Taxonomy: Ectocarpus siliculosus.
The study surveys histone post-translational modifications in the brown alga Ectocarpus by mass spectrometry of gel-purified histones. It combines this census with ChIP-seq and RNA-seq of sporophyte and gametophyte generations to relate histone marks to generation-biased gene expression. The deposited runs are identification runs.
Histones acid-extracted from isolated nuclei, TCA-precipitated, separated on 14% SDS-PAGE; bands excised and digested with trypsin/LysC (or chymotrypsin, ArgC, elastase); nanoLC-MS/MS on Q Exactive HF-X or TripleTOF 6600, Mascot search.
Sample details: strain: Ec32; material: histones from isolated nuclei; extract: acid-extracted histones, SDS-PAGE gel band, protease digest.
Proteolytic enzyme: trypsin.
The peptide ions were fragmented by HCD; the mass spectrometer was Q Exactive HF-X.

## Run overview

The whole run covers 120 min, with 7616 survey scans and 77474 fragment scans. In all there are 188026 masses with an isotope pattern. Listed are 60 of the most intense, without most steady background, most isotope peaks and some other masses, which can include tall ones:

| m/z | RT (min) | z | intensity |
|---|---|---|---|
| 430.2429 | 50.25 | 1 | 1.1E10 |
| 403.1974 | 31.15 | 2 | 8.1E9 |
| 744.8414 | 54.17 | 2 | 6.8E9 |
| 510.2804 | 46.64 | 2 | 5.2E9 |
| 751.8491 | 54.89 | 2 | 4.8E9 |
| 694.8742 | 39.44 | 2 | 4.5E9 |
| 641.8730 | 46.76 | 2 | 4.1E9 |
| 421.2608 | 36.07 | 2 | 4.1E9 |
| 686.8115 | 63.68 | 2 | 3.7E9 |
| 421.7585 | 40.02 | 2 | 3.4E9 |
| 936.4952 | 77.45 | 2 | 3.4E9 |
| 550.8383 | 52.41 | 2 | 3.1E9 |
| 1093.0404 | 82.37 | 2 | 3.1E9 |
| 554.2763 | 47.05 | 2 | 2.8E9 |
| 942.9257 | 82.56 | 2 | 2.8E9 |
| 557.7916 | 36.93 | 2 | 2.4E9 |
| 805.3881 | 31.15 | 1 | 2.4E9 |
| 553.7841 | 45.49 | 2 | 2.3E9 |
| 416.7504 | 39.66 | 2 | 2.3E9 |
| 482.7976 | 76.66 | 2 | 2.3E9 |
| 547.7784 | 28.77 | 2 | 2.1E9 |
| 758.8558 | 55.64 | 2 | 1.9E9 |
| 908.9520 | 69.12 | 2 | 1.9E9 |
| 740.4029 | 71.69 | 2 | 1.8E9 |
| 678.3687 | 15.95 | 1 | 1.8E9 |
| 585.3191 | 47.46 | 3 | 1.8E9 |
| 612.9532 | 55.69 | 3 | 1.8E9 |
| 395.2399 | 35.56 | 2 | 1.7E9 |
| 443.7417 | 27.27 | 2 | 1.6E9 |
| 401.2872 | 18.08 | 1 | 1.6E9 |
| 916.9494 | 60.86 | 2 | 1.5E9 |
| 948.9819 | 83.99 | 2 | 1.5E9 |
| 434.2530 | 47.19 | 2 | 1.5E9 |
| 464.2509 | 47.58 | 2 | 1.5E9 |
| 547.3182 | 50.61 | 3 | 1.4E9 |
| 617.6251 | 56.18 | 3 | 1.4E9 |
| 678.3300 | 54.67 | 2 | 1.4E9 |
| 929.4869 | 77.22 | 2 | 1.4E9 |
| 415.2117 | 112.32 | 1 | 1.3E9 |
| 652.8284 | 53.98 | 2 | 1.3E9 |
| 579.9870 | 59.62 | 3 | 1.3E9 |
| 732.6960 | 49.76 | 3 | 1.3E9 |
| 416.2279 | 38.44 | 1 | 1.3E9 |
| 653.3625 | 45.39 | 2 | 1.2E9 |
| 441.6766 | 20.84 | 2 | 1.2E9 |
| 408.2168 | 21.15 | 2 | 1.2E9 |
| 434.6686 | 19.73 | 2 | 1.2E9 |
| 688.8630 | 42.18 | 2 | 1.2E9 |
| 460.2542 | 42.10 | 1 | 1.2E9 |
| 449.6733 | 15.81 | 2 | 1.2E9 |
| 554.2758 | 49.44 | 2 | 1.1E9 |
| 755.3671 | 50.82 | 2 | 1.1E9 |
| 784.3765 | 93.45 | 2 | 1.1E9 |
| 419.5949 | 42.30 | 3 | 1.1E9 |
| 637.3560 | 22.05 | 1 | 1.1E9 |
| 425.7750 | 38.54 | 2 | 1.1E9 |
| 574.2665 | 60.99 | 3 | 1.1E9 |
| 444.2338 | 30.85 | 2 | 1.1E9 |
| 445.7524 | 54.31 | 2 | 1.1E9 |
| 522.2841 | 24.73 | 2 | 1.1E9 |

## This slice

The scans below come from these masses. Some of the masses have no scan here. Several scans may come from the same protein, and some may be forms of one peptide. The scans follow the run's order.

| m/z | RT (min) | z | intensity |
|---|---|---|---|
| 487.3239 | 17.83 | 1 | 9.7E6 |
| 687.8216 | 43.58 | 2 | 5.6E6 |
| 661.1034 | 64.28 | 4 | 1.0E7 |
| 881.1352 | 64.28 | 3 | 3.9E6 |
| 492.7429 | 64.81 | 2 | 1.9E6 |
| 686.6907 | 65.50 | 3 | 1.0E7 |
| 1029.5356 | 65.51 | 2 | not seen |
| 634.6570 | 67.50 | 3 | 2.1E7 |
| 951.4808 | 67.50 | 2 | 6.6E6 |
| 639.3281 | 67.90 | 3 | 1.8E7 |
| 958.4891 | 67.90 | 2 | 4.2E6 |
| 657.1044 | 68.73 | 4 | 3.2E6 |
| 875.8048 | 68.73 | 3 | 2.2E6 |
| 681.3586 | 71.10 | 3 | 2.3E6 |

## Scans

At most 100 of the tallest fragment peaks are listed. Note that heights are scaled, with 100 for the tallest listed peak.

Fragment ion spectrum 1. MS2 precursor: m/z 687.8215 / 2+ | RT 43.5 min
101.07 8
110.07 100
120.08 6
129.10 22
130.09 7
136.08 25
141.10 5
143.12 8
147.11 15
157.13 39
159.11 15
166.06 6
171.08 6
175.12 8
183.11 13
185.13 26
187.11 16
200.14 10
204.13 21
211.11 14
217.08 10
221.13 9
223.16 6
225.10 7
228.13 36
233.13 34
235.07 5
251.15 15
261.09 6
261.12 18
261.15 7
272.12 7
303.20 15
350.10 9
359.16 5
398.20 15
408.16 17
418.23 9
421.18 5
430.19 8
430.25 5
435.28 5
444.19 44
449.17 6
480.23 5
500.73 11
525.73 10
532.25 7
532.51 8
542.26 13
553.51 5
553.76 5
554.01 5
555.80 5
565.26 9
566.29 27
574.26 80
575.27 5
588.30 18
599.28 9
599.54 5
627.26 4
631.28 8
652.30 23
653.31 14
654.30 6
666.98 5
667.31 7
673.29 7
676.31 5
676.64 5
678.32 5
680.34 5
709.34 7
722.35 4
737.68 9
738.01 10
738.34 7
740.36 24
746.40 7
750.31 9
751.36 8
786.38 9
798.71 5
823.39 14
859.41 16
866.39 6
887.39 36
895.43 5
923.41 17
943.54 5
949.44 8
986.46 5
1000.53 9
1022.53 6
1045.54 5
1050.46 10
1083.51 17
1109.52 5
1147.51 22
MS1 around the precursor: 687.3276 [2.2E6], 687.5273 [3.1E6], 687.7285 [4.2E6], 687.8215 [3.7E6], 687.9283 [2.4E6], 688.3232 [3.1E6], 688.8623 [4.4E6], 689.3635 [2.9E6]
Interpretation: INPYM(ox)SSPAHIE
Match confidence: 99%
Peak identities: 261.15 (y2 +IE), 398.20 (y3 +H), 566.29 (y5 +PA), 740.36 (y7 +SS), 887.39 (y8 +M(ox)), 1050.46 (y9 +Y), 525.73 (y9++), 1147.51 (y10 +P), 574.26 (y10++), 631.28 (y11++ +N), 228.13 (b2 +IN), 722.35 (y7-H2O), 986.46 (y9-CH4SO), 1083.51 (y10-CH4SO), 542.26 (y10-CH4SO++), 565.26 (y10-H2O++), 599.28 (y11-CH4SO++), 211.11 (b2-NH3), 200.14 (a2), 272.12 (internal SSP), 408.16 (internal PYM(ox)), 110.07 (immonium H), 136.08 (immonium Y)

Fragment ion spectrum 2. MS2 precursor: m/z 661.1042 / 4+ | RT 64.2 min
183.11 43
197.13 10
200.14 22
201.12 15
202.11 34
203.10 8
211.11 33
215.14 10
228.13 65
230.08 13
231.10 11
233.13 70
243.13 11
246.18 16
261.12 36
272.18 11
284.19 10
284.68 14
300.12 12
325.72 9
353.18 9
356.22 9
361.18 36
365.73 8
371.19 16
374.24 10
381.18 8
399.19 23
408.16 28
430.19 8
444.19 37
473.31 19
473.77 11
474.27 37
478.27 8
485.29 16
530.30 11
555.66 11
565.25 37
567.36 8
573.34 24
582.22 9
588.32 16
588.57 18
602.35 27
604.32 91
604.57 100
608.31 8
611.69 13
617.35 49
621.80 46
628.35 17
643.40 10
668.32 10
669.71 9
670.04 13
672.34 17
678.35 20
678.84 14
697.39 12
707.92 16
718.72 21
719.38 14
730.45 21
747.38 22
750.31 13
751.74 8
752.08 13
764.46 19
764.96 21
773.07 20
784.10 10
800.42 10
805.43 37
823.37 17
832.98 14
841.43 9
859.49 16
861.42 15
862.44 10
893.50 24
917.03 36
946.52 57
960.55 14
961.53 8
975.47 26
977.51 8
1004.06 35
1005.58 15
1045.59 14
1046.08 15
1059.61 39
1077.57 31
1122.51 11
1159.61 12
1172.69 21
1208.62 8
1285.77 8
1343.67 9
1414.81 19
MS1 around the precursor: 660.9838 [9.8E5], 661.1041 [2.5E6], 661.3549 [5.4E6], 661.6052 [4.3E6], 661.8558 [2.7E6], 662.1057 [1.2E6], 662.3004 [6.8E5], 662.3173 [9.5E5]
Interpretation: INPYM(ox)SSPAHIELILSEKEVQVK
Match confidence: 99%
Peak identities: 246.18 (y2 +VK), 374.24 (y3 +Q), 473.31 (y4 +V), 602.35 (y5 +E), 730.45 (y6 +K), 365.73 (y6++), 859.49 (y7 +E), 946.52 (y8 +S), 473.77 (y8++), 1059.61 (y9 +L), 530.30 (y9++), 1172.69 (y10 +I), 1285.77 (y11 +L), 643.40 (y11++), 1414.81 (y12 +E), 707.92 (y12++), 764.46 (y13++ +I), 832.98 (y14++ +H), 555.66 (y14+++), 917.03 (y16++ +PA), 611.69 (y16+++), 960.55 (y17++ +S), 1004.06 (y18++ +S), 669.71 (y18+++), 1077.57 (y19++ +M(ox)), 718.72 (y19+++), 773.07 (y20+++ +Y), 805.43 (y21+++ +P), 604.32 (y21++++), 228.13 (b2 +IN), 211.11 (b2-NH3), 200.14 (a2), 408.16 (internal PYM(ox)), 582.22 (internal PYM(ox)SS), 604.57 (y21++++ M+1), 670.04 (y18+++ M+1), 764.96 (y13++ M+1)

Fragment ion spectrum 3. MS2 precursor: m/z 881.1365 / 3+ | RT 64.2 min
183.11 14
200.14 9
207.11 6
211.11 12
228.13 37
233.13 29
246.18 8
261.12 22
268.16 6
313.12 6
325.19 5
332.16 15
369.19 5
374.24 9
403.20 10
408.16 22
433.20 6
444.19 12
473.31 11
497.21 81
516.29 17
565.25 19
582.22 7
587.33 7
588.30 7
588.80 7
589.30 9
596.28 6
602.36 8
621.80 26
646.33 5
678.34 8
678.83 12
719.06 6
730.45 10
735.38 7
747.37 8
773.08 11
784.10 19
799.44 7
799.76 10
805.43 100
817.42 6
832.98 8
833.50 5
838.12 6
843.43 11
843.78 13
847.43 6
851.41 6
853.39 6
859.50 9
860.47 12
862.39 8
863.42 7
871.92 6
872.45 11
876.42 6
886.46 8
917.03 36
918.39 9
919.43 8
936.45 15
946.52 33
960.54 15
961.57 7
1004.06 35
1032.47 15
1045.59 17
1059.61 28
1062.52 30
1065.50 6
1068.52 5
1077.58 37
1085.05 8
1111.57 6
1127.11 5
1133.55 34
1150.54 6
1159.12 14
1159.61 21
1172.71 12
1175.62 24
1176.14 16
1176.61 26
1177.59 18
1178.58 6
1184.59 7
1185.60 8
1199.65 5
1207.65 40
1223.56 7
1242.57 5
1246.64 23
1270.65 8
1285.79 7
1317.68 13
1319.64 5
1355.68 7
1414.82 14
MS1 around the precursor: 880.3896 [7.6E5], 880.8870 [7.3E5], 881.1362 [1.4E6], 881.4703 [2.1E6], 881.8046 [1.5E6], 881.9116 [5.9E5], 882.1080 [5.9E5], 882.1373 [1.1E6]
The same neutral mass as scan 2, in a different charge state and at about the same time. The peaks in common include that scan's y12, y14++, y16++, y17++, y18++, y19++, y20+++ and y21+++.
Interpretation: INPYM(ox)SSPAHIELILSEKEVQVK
Match confidence: 99%
Peak identities: 246.18 (y2 +VK), 374.24 (y3 +Q), 473.31 (y4 +V), 602.36 (y5 +E), 730.45 (y6 +K), 859.50 (y7 +E), 946.52 (y8 +S), 1059.61 (y9 +L), 1172.71 (y10 +I), 1285.79 (y11 +L), 1414.82 (y12 +E), 832.98 (y14++ +HI), 917.03 (y16++ +PA), 960.54 (y17++ +S), 1004.06 (y18++ +S), 1077.58 (y19++ +M(ox)), 1159.12 (y20++ +Y), 773.08 (y20+++), 1207.65 (y21++ +P), 805.43 (y21+++), 228.13 (b2 +IN), 325.19 (b3 +P), 1085.05 (b19++), 1045.59 (y19-CH4SO++), 1127.11 (y20-CH4SO++), 211.11 (b2-NH3), 200.14 (a2), 408.16 (internal PYM(ox)), 1159.61 (y20++ M+1)

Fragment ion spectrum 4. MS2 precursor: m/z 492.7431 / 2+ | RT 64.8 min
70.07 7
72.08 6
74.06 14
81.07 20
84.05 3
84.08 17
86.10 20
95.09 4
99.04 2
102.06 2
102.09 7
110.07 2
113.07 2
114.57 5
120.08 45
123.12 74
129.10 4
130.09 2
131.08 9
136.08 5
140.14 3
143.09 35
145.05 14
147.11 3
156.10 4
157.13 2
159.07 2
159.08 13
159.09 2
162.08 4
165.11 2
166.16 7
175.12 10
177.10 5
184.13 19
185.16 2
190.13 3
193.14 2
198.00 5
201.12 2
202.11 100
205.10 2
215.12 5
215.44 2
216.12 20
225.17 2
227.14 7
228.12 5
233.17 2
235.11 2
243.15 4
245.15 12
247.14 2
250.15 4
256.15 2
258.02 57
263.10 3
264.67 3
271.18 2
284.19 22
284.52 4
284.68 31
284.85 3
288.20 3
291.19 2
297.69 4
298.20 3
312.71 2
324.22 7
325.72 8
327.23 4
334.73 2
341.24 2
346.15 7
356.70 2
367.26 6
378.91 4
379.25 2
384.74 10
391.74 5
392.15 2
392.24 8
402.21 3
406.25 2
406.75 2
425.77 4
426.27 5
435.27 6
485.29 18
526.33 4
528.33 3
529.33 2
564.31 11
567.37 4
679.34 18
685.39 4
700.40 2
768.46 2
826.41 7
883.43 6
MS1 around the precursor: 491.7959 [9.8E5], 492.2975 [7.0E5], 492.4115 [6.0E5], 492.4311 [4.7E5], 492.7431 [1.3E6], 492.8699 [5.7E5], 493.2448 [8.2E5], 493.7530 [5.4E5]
Interpretation: TGFDEFLR
Match confidence: 99%
Peak identities: 175.12 (y1 +R), 288.20 (y2 +L), 435.27 (y3 +F), 564.31 (y4 +E), 679.34 (y5 +D), 826.41 (y6 +F), 883.43 (y7 +G), 159.08 (b2 +TG), 271.18 (y2-NH3), 74.06 (a1), 131.08 (a2), 84.05 (immonium E-H2O), 86.10 (immonium L/I), 102.06 (immonium E), 120.08 (immonium F)

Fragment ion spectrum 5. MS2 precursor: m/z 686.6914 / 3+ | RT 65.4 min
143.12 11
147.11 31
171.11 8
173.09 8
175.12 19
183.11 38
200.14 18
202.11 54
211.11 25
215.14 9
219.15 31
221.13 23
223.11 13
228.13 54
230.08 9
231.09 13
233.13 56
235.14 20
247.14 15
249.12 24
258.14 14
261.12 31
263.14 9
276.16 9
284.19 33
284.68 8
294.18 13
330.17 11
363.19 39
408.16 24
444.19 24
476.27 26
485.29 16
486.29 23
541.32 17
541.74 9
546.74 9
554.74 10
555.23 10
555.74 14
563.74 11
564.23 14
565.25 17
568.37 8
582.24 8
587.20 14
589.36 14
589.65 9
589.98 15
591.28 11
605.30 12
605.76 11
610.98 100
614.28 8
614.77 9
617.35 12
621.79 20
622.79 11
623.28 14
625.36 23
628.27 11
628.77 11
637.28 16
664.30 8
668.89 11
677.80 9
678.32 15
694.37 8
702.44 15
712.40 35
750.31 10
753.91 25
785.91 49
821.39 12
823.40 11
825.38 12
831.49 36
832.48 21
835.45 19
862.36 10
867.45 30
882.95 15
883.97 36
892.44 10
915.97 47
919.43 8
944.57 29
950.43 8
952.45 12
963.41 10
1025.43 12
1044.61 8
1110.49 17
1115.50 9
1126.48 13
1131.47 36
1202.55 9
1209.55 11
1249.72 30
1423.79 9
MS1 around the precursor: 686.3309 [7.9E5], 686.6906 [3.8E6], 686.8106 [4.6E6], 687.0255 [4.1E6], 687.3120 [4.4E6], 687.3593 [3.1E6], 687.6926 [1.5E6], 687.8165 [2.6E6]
Relative to scan 3, the neutral mass is about 583.34 Da lighter. Recurring here: scan 3's b2. Shifted by that mass: that scan's y6 to 147.11 (y1 here), y8 to 363.19 (y3 here), y9 to 476.27 (y4 here), y10 to 589.36 (y5 here), y12 to 831.49 (y7 here).
Interpretation: INPYM(ox)SSPAHIELILSEK
Match confidence: 99%
Peak identities: 147.11 (y1 +K), 276.16 (y2 +E), 363.19 (y3 +S), 476.27 (y4 +L), 589.36 (y5 +I), 702.44 (y6 +L), 831.49 (y7 +E), 944.57 (y8 +I), 541.32 (y9++ +H), 1249.72 (y11 +PA), 625.36 (y11++), 668.89 (y12++ +S), 1423.79 (y13 +S), 712.40 (y13++), 785.91 (y14++ +M(ox)), 867.45 (y15++ +Y), 915.97 (y16++ +P), 610.98 (y16+++), 228.13 (b2 +IN), 258.14 (y2-H2O), 173.09 (y3-H2O++), 753.91 (y14-CH4SO++), 835.45 (y15-CH4SO++), 883.97 (y16-CH4SO++), 211.11 (b2-NH3), 605.30 (b11-H2O++), 882.95 (b16-H2O++), 200.14 (a2), 330.17 (internal LSE), 408.16 (internal PYM(ox))

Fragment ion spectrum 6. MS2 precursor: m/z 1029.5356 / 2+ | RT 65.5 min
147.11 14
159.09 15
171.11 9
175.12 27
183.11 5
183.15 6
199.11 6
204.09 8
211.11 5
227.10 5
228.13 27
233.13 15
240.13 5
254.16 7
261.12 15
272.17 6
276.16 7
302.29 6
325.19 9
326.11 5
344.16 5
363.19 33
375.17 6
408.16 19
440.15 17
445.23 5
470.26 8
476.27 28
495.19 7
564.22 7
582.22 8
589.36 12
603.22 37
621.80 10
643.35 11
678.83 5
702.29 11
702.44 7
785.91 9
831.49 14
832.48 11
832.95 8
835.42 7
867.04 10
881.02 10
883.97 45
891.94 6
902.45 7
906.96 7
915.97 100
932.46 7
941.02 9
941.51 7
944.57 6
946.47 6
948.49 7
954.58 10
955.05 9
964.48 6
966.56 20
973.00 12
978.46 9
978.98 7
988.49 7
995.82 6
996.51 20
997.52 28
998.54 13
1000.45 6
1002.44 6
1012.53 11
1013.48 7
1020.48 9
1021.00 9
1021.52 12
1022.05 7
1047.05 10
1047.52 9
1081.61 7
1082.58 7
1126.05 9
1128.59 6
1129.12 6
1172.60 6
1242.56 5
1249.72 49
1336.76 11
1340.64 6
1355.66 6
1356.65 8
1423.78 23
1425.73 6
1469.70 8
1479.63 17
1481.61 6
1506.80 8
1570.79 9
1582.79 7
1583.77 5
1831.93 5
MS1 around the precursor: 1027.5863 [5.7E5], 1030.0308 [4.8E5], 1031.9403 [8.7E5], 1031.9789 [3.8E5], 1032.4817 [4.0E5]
Same neutral mass as scan 5, at another charge and at about the same time. The peaks in common include scan 5's y5, y6, y7, y8, y11, y13, y14++ and y16++.
Interpretation: INPYM(ox)SSPAHIELILSEK
Match confidence: 99%
Peak identities: 147.11 (y1 +K), 276.16 (y2 +E), 363.19 (y3 +S), 476.27 (y4 +L), 589.36 (y5 +I), 702.44 (y6 +L), 831.49 (y7 +E), 944.57 (y8 +I), 1081.61 (y9 +H), 1249.72 (y11 +PA), 1336.76 (y12 +S), 1423.78 (y13 +S), 1570.79 (y14 +M(ox)), 785.91 (y14++), 915.97 (y16++ +PY), 973.00 (y17++ +N), 228.13 (b2 +IN), 325.19 (b3 +P), 1356.65 (b12), 1469.70 (b13 +L), 1582.79 (b14 +I), 883.97 (y16-CH4SO++), 906.96 (y16-H2O++), 964.48 (y17-NH3++), 211.11 (b2-NH3), 375.17 (internal NPY), 408.16 (internal PYM(ox)), 495.19 (internal PYM(ox)S), 582.22 (internal PYM(ox)SS)

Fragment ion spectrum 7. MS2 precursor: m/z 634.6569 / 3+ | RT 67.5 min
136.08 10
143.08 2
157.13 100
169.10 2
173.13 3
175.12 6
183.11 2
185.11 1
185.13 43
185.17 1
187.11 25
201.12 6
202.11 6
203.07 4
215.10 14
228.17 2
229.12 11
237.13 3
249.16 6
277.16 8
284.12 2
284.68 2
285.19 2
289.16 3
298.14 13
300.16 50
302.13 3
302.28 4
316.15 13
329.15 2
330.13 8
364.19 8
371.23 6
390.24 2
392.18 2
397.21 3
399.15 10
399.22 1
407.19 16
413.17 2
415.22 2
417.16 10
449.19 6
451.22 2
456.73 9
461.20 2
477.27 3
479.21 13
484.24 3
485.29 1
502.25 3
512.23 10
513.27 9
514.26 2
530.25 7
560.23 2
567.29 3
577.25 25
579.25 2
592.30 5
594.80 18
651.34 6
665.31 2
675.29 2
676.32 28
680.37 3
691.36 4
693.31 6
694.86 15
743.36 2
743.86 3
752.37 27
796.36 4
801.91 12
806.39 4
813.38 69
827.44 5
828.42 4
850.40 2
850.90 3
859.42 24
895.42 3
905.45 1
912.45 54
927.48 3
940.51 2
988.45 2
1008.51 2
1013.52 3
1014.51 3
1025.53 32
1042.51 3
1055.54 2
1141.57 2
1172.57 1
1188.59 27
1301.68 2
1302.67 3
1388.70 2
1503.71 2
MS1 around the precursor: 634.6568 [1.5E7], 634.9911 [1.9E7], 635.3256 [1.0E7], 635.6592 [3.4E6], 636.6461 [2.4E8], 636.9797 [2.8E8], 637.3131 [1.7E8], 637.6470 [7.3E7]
Interpretation: ALDVDSLYIVHVQC(cam)NR
Match confidence: 99%
Peak identities: 175.12 (y1 +R), 289.16 (y2 +N), 449.19 (y3 +C(cam)), 577.25 (y4 +Q), 676.32 (y5 +V), 813.38 (y6 +H), 407.19 (y6++), 912.45 (y7 +V), 456.73 (y7++), 1025.53 (y8 +I), 513.27 (y8++), 1188.59 (y9 +Y), 594.80 (y9++), 1301.68 (y10 +L), 651.34 (y10++), 694.86 (y11++ +S), 752.37 (y12++ +D), 801.91 (y13++ +V), 859.42 (y14++ +D), 185.13 (b2 +AL), 300.16 (b3 +D), 560.23 (y4-NH3), 895.42 (y7-NH3), 1008.51 (y8-NH3), 743.36 (y12-H2O++), 743.86 (y12-NH3++), 850.90 (y14-NH3++), 157.13 (a2), 173.13 (internal SL-CO), 183.11 (internal SL-H2O), 187.11 (internal DV-CO), 201.12 (internal SL), 203.07 (internal DS), 215.10 (internal DV), 229.12 (internal LD), 237.13 (internal VH), 249.16 (internal LY-CO), 277.16 (internal LY), 284.12 (internal VDS-H2O), 298.14 (internal DSL-H2O), 302.13 (internal VDS), 316.15 (internal DSL), 330.13 (internal DVD), 364.19 (internal SLY), 390.24 (internal LYI), 415.22 (internal VDSL), 417.16 (internal DVDS), 477.27 (internal SLYI), 479.21 (internal DSLY), 136.08 (immonium Y)

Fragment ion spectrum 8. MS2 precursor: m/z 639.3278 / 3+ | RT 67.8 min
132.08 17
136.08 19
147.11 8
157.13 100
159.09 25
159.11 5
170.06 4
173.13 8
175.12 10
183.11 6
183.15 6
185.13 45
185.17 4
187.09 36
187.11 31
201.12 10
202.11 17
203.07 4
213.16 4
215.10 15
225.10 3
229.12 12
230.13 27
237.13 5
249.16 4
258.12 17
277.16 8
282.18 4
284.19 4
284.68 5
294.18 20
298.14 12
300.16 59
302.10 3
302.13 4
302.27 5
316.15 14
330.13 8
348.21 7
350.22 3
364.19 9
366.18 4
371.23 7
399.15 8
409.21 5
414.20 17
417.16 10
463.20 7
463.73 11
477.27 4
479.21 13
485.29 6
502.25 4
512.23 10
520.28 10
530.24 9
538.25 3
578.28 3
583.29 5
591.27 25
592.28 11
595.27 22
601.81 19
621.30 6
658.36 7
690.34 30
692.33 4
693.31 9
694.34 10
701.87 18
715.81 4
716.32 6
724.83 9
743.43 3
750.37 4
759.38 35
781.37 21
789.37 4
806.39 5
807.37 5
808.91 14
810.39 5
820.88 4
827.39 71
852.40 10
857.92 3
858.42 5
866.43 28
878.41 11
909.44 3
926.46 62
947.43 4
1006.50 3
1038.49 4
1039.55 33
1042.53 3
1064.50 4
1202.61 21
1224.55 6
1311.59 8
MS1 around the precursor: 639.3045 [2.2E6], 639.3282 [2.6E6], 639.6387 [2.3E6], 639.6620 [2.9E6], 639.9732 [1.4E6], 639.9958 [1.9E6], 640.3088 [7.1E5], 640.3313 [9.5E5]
Against scan 7, the neutral mass is about 14.01 Da heavier. The peaks in common include that scan's b2, b3 and y1. Moved by the same mass, divided by the ion's charge: that scan's y4 to 591.27, y5 to 690.34, y6 to 827.39, y6++ to 414.20, y7 to 926.46.
Interpretation: ALDVDSLYIVHVQC(pam)NR
Match confidence: 75%
Peak identities: 175.12 (y1 +R), 591.27 (y4 +QC(pam)N), 690.34 (y5 +V), 827.39 (y6 +H), 414.20 (y6++), 926.46 (y7 +V), 463.73 (y7++), 1039.55 (y8 +I), 520.28 (y8++), 1202.61 (y9 +Y), 601.81 (y9++), 658.36 (y10++ +L), 701.87 (y11++ +S), 759.38 (y12++ +D), 808.91 (y13++ +V), 866.43 (y14++ +D), 185.13 (b2 +AL), 300.16 (b3 +D), 909.44 (y7-NH3), 750.37 (y12-H2O++), 857.92 (y14-NH3++), 157.13 (a2), 173.13 (internal SL-CO), 183.11 (internal SL-H2O), 185.17 (internal IV-CO), 187.11 (internal DV-CO), 201.12 (internal SL), 203.07 (internal DS), 213.16 (internal IV), 215.10 (internal DV), 229.12 (internal LD), 237.13 (internal VH), 249.16 (internal LY-CO), 277.16 (internal LY), 298.14 (internal DSL-H2O), 302.13 (internal VDS), 316.15 (internal DSL), 330.13 (internal DVD), 350.22 (internal IVH), 364.19 (internal SLY), 417.16 (internal DVDS), 477.27 (internal SLYI), 479.21 (internal DSLY), 136.08 (immonium Y), 858.42 (y14-NH3++ M+1)

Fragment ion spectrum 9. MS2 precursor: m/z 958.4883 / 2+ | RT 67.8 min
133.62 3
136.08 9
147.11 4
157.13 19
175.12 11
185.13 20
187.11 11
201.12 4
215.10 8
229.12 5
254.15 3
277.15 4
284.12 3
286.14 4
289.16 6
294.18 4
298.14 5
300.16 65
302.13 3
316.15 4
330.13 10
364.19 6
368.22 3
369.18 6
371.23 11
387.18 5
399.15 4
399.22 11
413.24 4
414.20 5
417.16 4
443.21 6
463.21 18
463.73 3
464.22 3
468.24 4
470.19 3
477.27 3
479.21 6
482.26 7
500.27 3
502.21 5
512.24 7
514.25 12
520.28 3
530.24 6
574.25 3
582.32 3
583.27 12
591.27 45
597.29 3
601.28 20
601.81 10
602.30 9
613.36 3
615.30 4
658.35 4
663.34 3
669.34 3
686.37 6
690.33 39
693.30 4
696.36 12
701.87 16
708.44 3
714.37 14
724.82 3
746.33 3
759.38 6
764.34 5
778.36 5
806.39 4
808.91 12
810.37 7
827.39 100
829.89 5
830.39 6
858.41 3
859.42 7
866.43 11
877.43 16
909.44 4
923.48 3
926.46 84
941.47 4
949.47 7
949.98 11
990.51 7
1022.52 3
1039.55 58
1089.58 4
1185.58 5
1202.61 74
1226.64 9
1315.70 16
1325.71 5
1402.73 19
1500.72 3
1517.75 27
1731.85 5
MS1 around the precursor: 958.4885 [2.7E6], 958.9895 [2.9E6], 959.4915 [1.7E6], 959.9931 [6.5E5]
Compared with scan 7, the neutral mass is about 14.01 Da heavier. Recurring here: scan 7's b2, b3, y1 and y2. Moved by the same mass: that scan's y3 to 463.21, y4 to 591.27, y5 to 690.33, y6 to 827.39, y7 to 926.46.
Interpretation: ALDVDSLYIVHVQC(pam)NR
Match confidence: 90%
Peak identities: 175.12 (y1 +R), 289.16 (y2 +N), 463.21 (y3 +C(pam)), 591.27 (y4 +Q), 690.33 (y5 +V), 827.39 (y6 +H), 926.46 (y7 +V), 1039.55 (y8 +I), 520.28 (y8++), 1202.61 (y9 +Y), 601.81 (y9++), 1315.70 (y10 +L), 658.35 (y10++), 1402.73 (y11 +S), 701.87 (y11++), 1517.75 (y12 +D), 759.38 (y12++), 808.91 (y13++ +V), 1731.85 (y14 +D), 866.43 (y14++), 185.13 (b2 +AL), 300.16 (b3 +D), 399.22 (b4 +V), 514.25 (b5 +D), 601.28 (b6 +S), 714.37 (b7 +L), 877.43 (b8 +Y), 990.51 (b9 +I), 1089.58 (b10 +V), 1226.64 (b11 +H), 1325.71 (b12 +V), 810.37 (y6-NH3), 909.44 (y7-NH3), 1022.52 (y8-NH3), 1185.58 (y9-NH3), 1500.72 (y12-NH3), 583.27 (b6-H2O), 696.36 (b7-H2O), 859.42 (b8-H2O), 157.13 (a2), 371.23 (a4), 686.37 (a7), 949.47 (prec-H2O++), 949.98 (prec-NH3++), 187.11 (internal DV-CO), 201.12 (internal SL), 215.10 (internal DV), 229.12 (internal LD), 277.15 (internal LY), 284.12 (internal VDS-H2O), 298.14 (internal DSL-H2O), 302.13 (internal VDS), 316.15 (internal DSL), 330.13 (internal DVD), 364.19 (internal SLY), 417.16 (internal DVDS), 443.21 (internal LDVD), 477.27 (internal SLYI), 479.21 (internal DSLY), 136.08 (immonium Y)

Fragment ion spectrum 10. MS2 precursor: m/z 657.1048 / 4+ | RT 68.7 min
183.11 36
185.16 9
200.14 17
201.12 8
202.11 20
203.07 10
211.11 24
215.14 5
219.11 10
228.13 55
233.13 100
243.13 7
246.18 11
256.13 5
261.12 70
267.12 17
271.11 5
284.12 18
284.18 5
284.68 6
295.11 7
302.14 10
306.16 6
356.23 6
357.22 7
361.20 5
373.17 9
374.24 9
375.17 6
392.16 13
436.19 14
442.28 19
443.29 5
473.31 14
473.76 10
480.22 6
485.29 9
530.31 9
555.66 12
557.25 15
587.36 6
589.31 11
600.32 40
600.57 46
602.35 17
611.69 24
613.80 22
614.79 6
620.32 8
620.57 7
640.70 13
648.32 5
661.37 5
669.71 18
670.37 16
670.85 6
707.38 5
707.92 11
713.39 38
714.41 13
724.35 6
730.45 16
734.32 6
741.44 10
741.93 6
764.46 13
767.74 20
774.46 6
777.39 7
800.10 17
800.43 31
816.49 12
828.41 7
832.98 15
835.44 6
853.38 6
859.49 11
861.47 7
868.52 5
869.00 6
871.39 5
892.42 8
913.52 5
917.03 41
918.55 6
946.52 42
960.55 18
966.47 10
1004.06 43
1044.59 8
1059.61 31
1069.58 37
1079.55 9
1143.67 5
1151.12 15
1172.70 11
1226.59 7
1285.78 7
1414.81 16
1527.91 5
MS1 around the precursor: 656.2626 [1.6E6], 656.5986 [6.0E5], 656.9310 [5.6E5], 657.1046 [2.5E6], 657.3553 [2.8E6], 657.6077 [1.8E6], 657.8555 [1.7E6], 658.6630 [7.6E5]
Relative to scan 3, this peptide measures about 16.00 Da lighter. Shared peaks include scan 3's y9, y10, y11, y12, y14++, y16++, y17++ and y18++. Shifted by that mass, divided by the ion's charge: scan 3's y19++ to 1069.58, y20++ to 1151.12, y20+++ to 767.74, y21+++ to 800.10.
Interpretation: INPYMSSPAHIELILSEKEVQVK
Match confidence: 99%
Peak identities: 246.18 (y2 +VK), 374.24 (y3 +Q), 473.31 (y4 +V), 602.35 (y5 +E), 730.45 (y6 +K), 859.49 (y7 +E), 946.52 (y8 +S), 473.76 (y8++), 1059.61 (y9 +L), 530.31 (y9++), 1172.70 (y10 +I), 1285.78 (y11 +L), 1414.81 (y12 +E), 707.92 (y12++), 1527.91 (y13 +I), 764.46 (y13++), 832.98 (y14++ +H), 555.66 (y14+++), 868.52 (y15++ +A), 917.03 (y16++ +P), 611.69 (y16+++), 960.55 (y17++ +S), 640.70 (y17+++), 1004.06 (y18++ +S), 669.71 (y18+++), 1069.58 (y19++ +M), 713.39 (y19+++), 1151.12 (y20++ +Y), 767.74 (y20+++), 800.10 (y21+++ +P), 600.32 (y21++++), 228.13 (b2 +IN), 357.22 (y3-NH3), 211.11 (b2-NH3), 200.14 (a2), 183.11 (internal LS-H2O), 201.12 (internal LS), 215.14 (internal IE-CO), 233.13 (internal PY-CO), 243.13 (internal IE), 256.13 (internal SPA), 261.12 (internal PY), 267.12 (internal YM-CO), 295.11 (internal YM), 306.16 (internal PAH), 375.17 (internal NPY), 392.16 (internal PYM), 661.37 (internal PAHIEL), 600.57 (y21++++ M+1), 800.43 (y21+++ M+1)

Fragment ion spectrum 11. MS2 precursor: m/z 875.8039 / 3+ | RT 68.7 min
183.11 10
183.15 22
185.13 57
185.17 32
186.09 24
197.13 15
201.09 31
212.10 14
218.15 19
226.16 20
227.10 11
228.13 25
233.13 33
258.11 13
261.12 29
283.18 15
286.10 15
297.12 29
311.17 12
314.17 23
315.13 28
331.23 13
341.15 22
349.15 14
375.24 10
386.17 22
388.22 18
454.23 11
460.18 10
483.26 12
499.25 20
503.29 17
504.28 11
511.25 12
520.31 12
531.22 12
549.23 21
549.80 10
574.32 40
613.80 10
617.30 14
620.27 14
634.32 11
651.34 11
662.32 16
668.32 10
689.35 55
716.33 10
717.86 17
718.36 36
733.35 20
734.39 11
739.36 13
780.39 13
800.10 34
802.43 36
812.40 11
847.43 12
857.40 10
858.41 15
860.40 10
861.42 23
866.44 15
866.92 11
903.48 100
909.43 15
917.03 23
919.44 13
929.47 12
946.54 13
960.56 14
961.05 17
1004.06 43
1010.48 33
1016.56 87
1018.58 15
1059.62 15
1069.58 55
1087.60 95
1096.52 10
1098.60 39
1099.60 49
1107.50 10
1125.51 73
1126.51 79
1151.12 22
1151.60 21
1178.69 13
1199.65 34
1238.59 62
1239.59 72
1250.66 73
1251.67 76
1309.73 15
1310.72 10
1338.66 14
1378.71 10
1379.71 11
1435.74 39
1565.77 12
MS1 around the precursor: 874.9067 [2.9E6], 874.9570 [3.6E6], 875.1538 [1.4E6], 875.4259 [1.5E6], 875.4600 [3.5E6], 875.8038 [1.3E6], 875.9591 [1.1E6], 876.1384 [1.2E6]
The same neutral mass as scan 10, in a different charge state and at about the same time. Shared peaks include that scan's y8, y9, y16++, y17++, y18++, y19++, y20++ and y21+++.
Interpretation: INPYMSSPAHIELILSEKEVQVK
Match confidence: 90%
Peak identities: 946.54 (y8), 1059.62 (y9 +L), 917.03 (y16++), 960.56 (y17++ +S), 1004.06 (y18++ +S), 1069.58 (y19++ +M), 1151.12 (y20++ +Y), 1199.65 (y21++ +P), 800.10 (y21+++), 228.13 (b2 +IN), 662.32 (b12-NH3++), 1435.74 (b13-H2O), 718.36 (b13-H2O++)
Likely also present: IAEGQYALTIDAGDIAK, charge 2, m/z 874.96; its peaks: 185.13 (b2), 218.15 (y2), 314.17 (b3), 331.23 (y3), 503.29 (y5), 574.32 (y6), 689.35 (y7), 802.43 (y8), 903.48 (y9), 1016.56 (y10), 1087.60 (y11), 1250.66 (y12)

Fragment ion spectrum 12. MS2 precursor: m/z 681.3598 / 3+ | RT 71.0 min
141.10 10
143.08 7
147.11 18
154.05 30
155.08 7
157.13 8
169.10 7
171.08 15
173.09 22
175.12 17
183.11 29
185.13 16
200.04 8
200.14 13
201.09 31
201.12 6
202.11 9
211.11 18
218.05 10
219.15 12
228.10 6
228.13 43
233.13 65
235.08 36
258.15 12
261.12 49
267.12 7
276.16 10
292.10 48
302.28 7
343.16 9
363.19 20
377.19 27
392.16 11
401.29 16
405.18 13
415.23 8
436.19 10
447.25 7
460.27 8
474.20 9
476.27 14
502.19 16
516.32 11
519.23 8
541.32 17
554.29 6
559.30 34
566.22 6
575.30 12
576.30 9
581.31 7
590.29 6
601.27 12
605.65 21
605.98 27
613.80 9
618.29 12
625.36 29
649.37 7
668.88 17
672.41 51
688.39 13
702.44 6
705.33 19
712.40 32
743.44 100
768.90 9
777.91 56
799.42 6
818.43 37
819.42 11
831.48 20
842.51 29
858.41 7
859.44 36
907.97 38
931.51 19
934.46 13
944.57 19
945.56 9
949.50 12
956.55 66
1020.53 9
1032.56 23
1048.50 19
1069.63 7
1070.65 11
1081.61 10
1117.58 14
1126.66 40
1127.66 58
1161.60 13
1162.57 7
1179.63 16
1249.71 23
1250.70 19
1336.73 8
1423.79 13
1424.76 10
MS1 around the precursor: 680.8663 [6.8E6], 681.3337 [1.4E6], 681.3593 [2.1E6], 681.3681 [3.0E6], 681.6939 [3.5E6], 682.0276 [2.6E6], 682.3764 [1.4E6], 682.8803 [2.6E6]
Relative to scan 5, the neutral mass is about 15.99 Da lighter. Shared peaks include scan 5's y7, y8, y9++, y11, y11++, y12++, y13 and y13++. Shifted by that mass, divided by the ion's charge: scan 5's y14++ to 777.91, y15++ to 859.44, y16++ to 907.97, y16+++ to 605.65.
Interpretation: INPYMSSPAHIELILSEK
Match confidence: 99%
Peak identities: 147.11 (y1 +K), 276.16 (y2 +E), 363.19 (y3 +S), 476.27 (y4 +L), 702.44 (y6 +LI), 831.48 (y7 +E), 944.57 (y8 +I), 1081.61 (y9 +H), 541.32 (y9++), 1249.71 (y11 +PA), 625.36 (y11++), 1336.73 (y12 +S), 668.88 (y12++), 1423.79 (y13 +S), 712.40 (y13++), 777.91 (y14++ +M), 859.44 (y15++ +Y), 907.97 (y16++ +P), 605.65 (y16+++), 228.13 (b2 +IN), 258.15 (y2-H2O), 173.09 (y3-H2O++), 768.90 (y14-H2O++), 211.11 (b2-NH3), 200.14 (a2), 343.16 (internal SSPA), 392.16 (internal PYM), 605.98 (y16+++ M+1)

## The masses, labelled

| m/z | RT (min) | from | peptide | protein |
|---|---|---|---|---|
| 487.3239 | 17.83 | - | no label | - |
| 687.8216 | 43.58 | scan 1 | INPYM(ox)SSPAHIE | 60S ribosomal protein L17 (D7FU31) |
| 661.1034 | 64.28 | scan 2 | INPYM(ox)SSPAHIELILSEKEVQVK | 60S ribosomal protein L17 (D7FU31) |
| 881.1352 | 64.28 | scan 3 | INPYM(ox)SSPAHIELILSEKEVQVK | 60S ribosomal protein L17 (D7FU31) |
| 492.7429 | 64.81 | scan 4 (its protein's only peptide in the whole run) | TGFDEFLR | Similar to Serine/threonine-protein kinase Sgk3 (Serum/glucocorticoid-regulated kinase 3) (Serum/glucocorticoid-regulated kinase-like) isoform 3 (D7FVD9) (rests on one peptide) |
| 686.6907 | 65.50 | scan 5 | INPYM(ox)SSPAHIELILSEK | 60S ribosomal protein L17 (D7FU31) |
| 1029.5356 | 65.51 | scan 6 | INPYM(ox)SSPAHIELILSEK | 60S ribosomal protein L17 (D7FU31) |
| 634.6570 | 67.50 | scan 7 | ALDVDSLYIVHVQC(cam)NR | 60S ribosomal protein L17 (D7FU31) |
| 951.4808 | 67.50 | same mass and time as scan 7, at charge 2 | ALDVDSLYIVHVQC(cam)NR | 60S ribosomal protein L17 (D7FU31) |
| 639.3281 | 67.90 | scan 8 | ALDVDSLYIVHVQC(pam)NR (uncertain) | 60S ribosomal protein L17 (D7FU31), if the peptide is right |
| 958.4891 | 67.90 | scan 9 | ALDVDSLYIVHVQC(pam)NR | 60S ribosomal protein L17 (D7FU31) |
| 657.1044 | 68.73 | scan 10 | INPYMSSPAHIELILSEKEVQVK | 60S ribosomal protein L17 (D7FU31) |
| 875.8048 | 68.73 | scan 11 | INPYMSSPAHIELILSEKEVQVK | 60S ribosomal protein L17 (D7FU31) |
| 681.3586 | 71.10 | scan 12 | INPYMSSPAHIELILSEK | 60S ribosomal protein L17 (D7FU31) |

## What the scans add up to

- Scans 1, 2, 3, 5, 6, 7, 9, 10, 11 and 12: 4 peptides of 60S ribosomal protein L17 (Esi_0263_0041, D7FU31). These scans cover residues 130-145 and 160-182 of its 209 residues. Scan 8 may belong here too.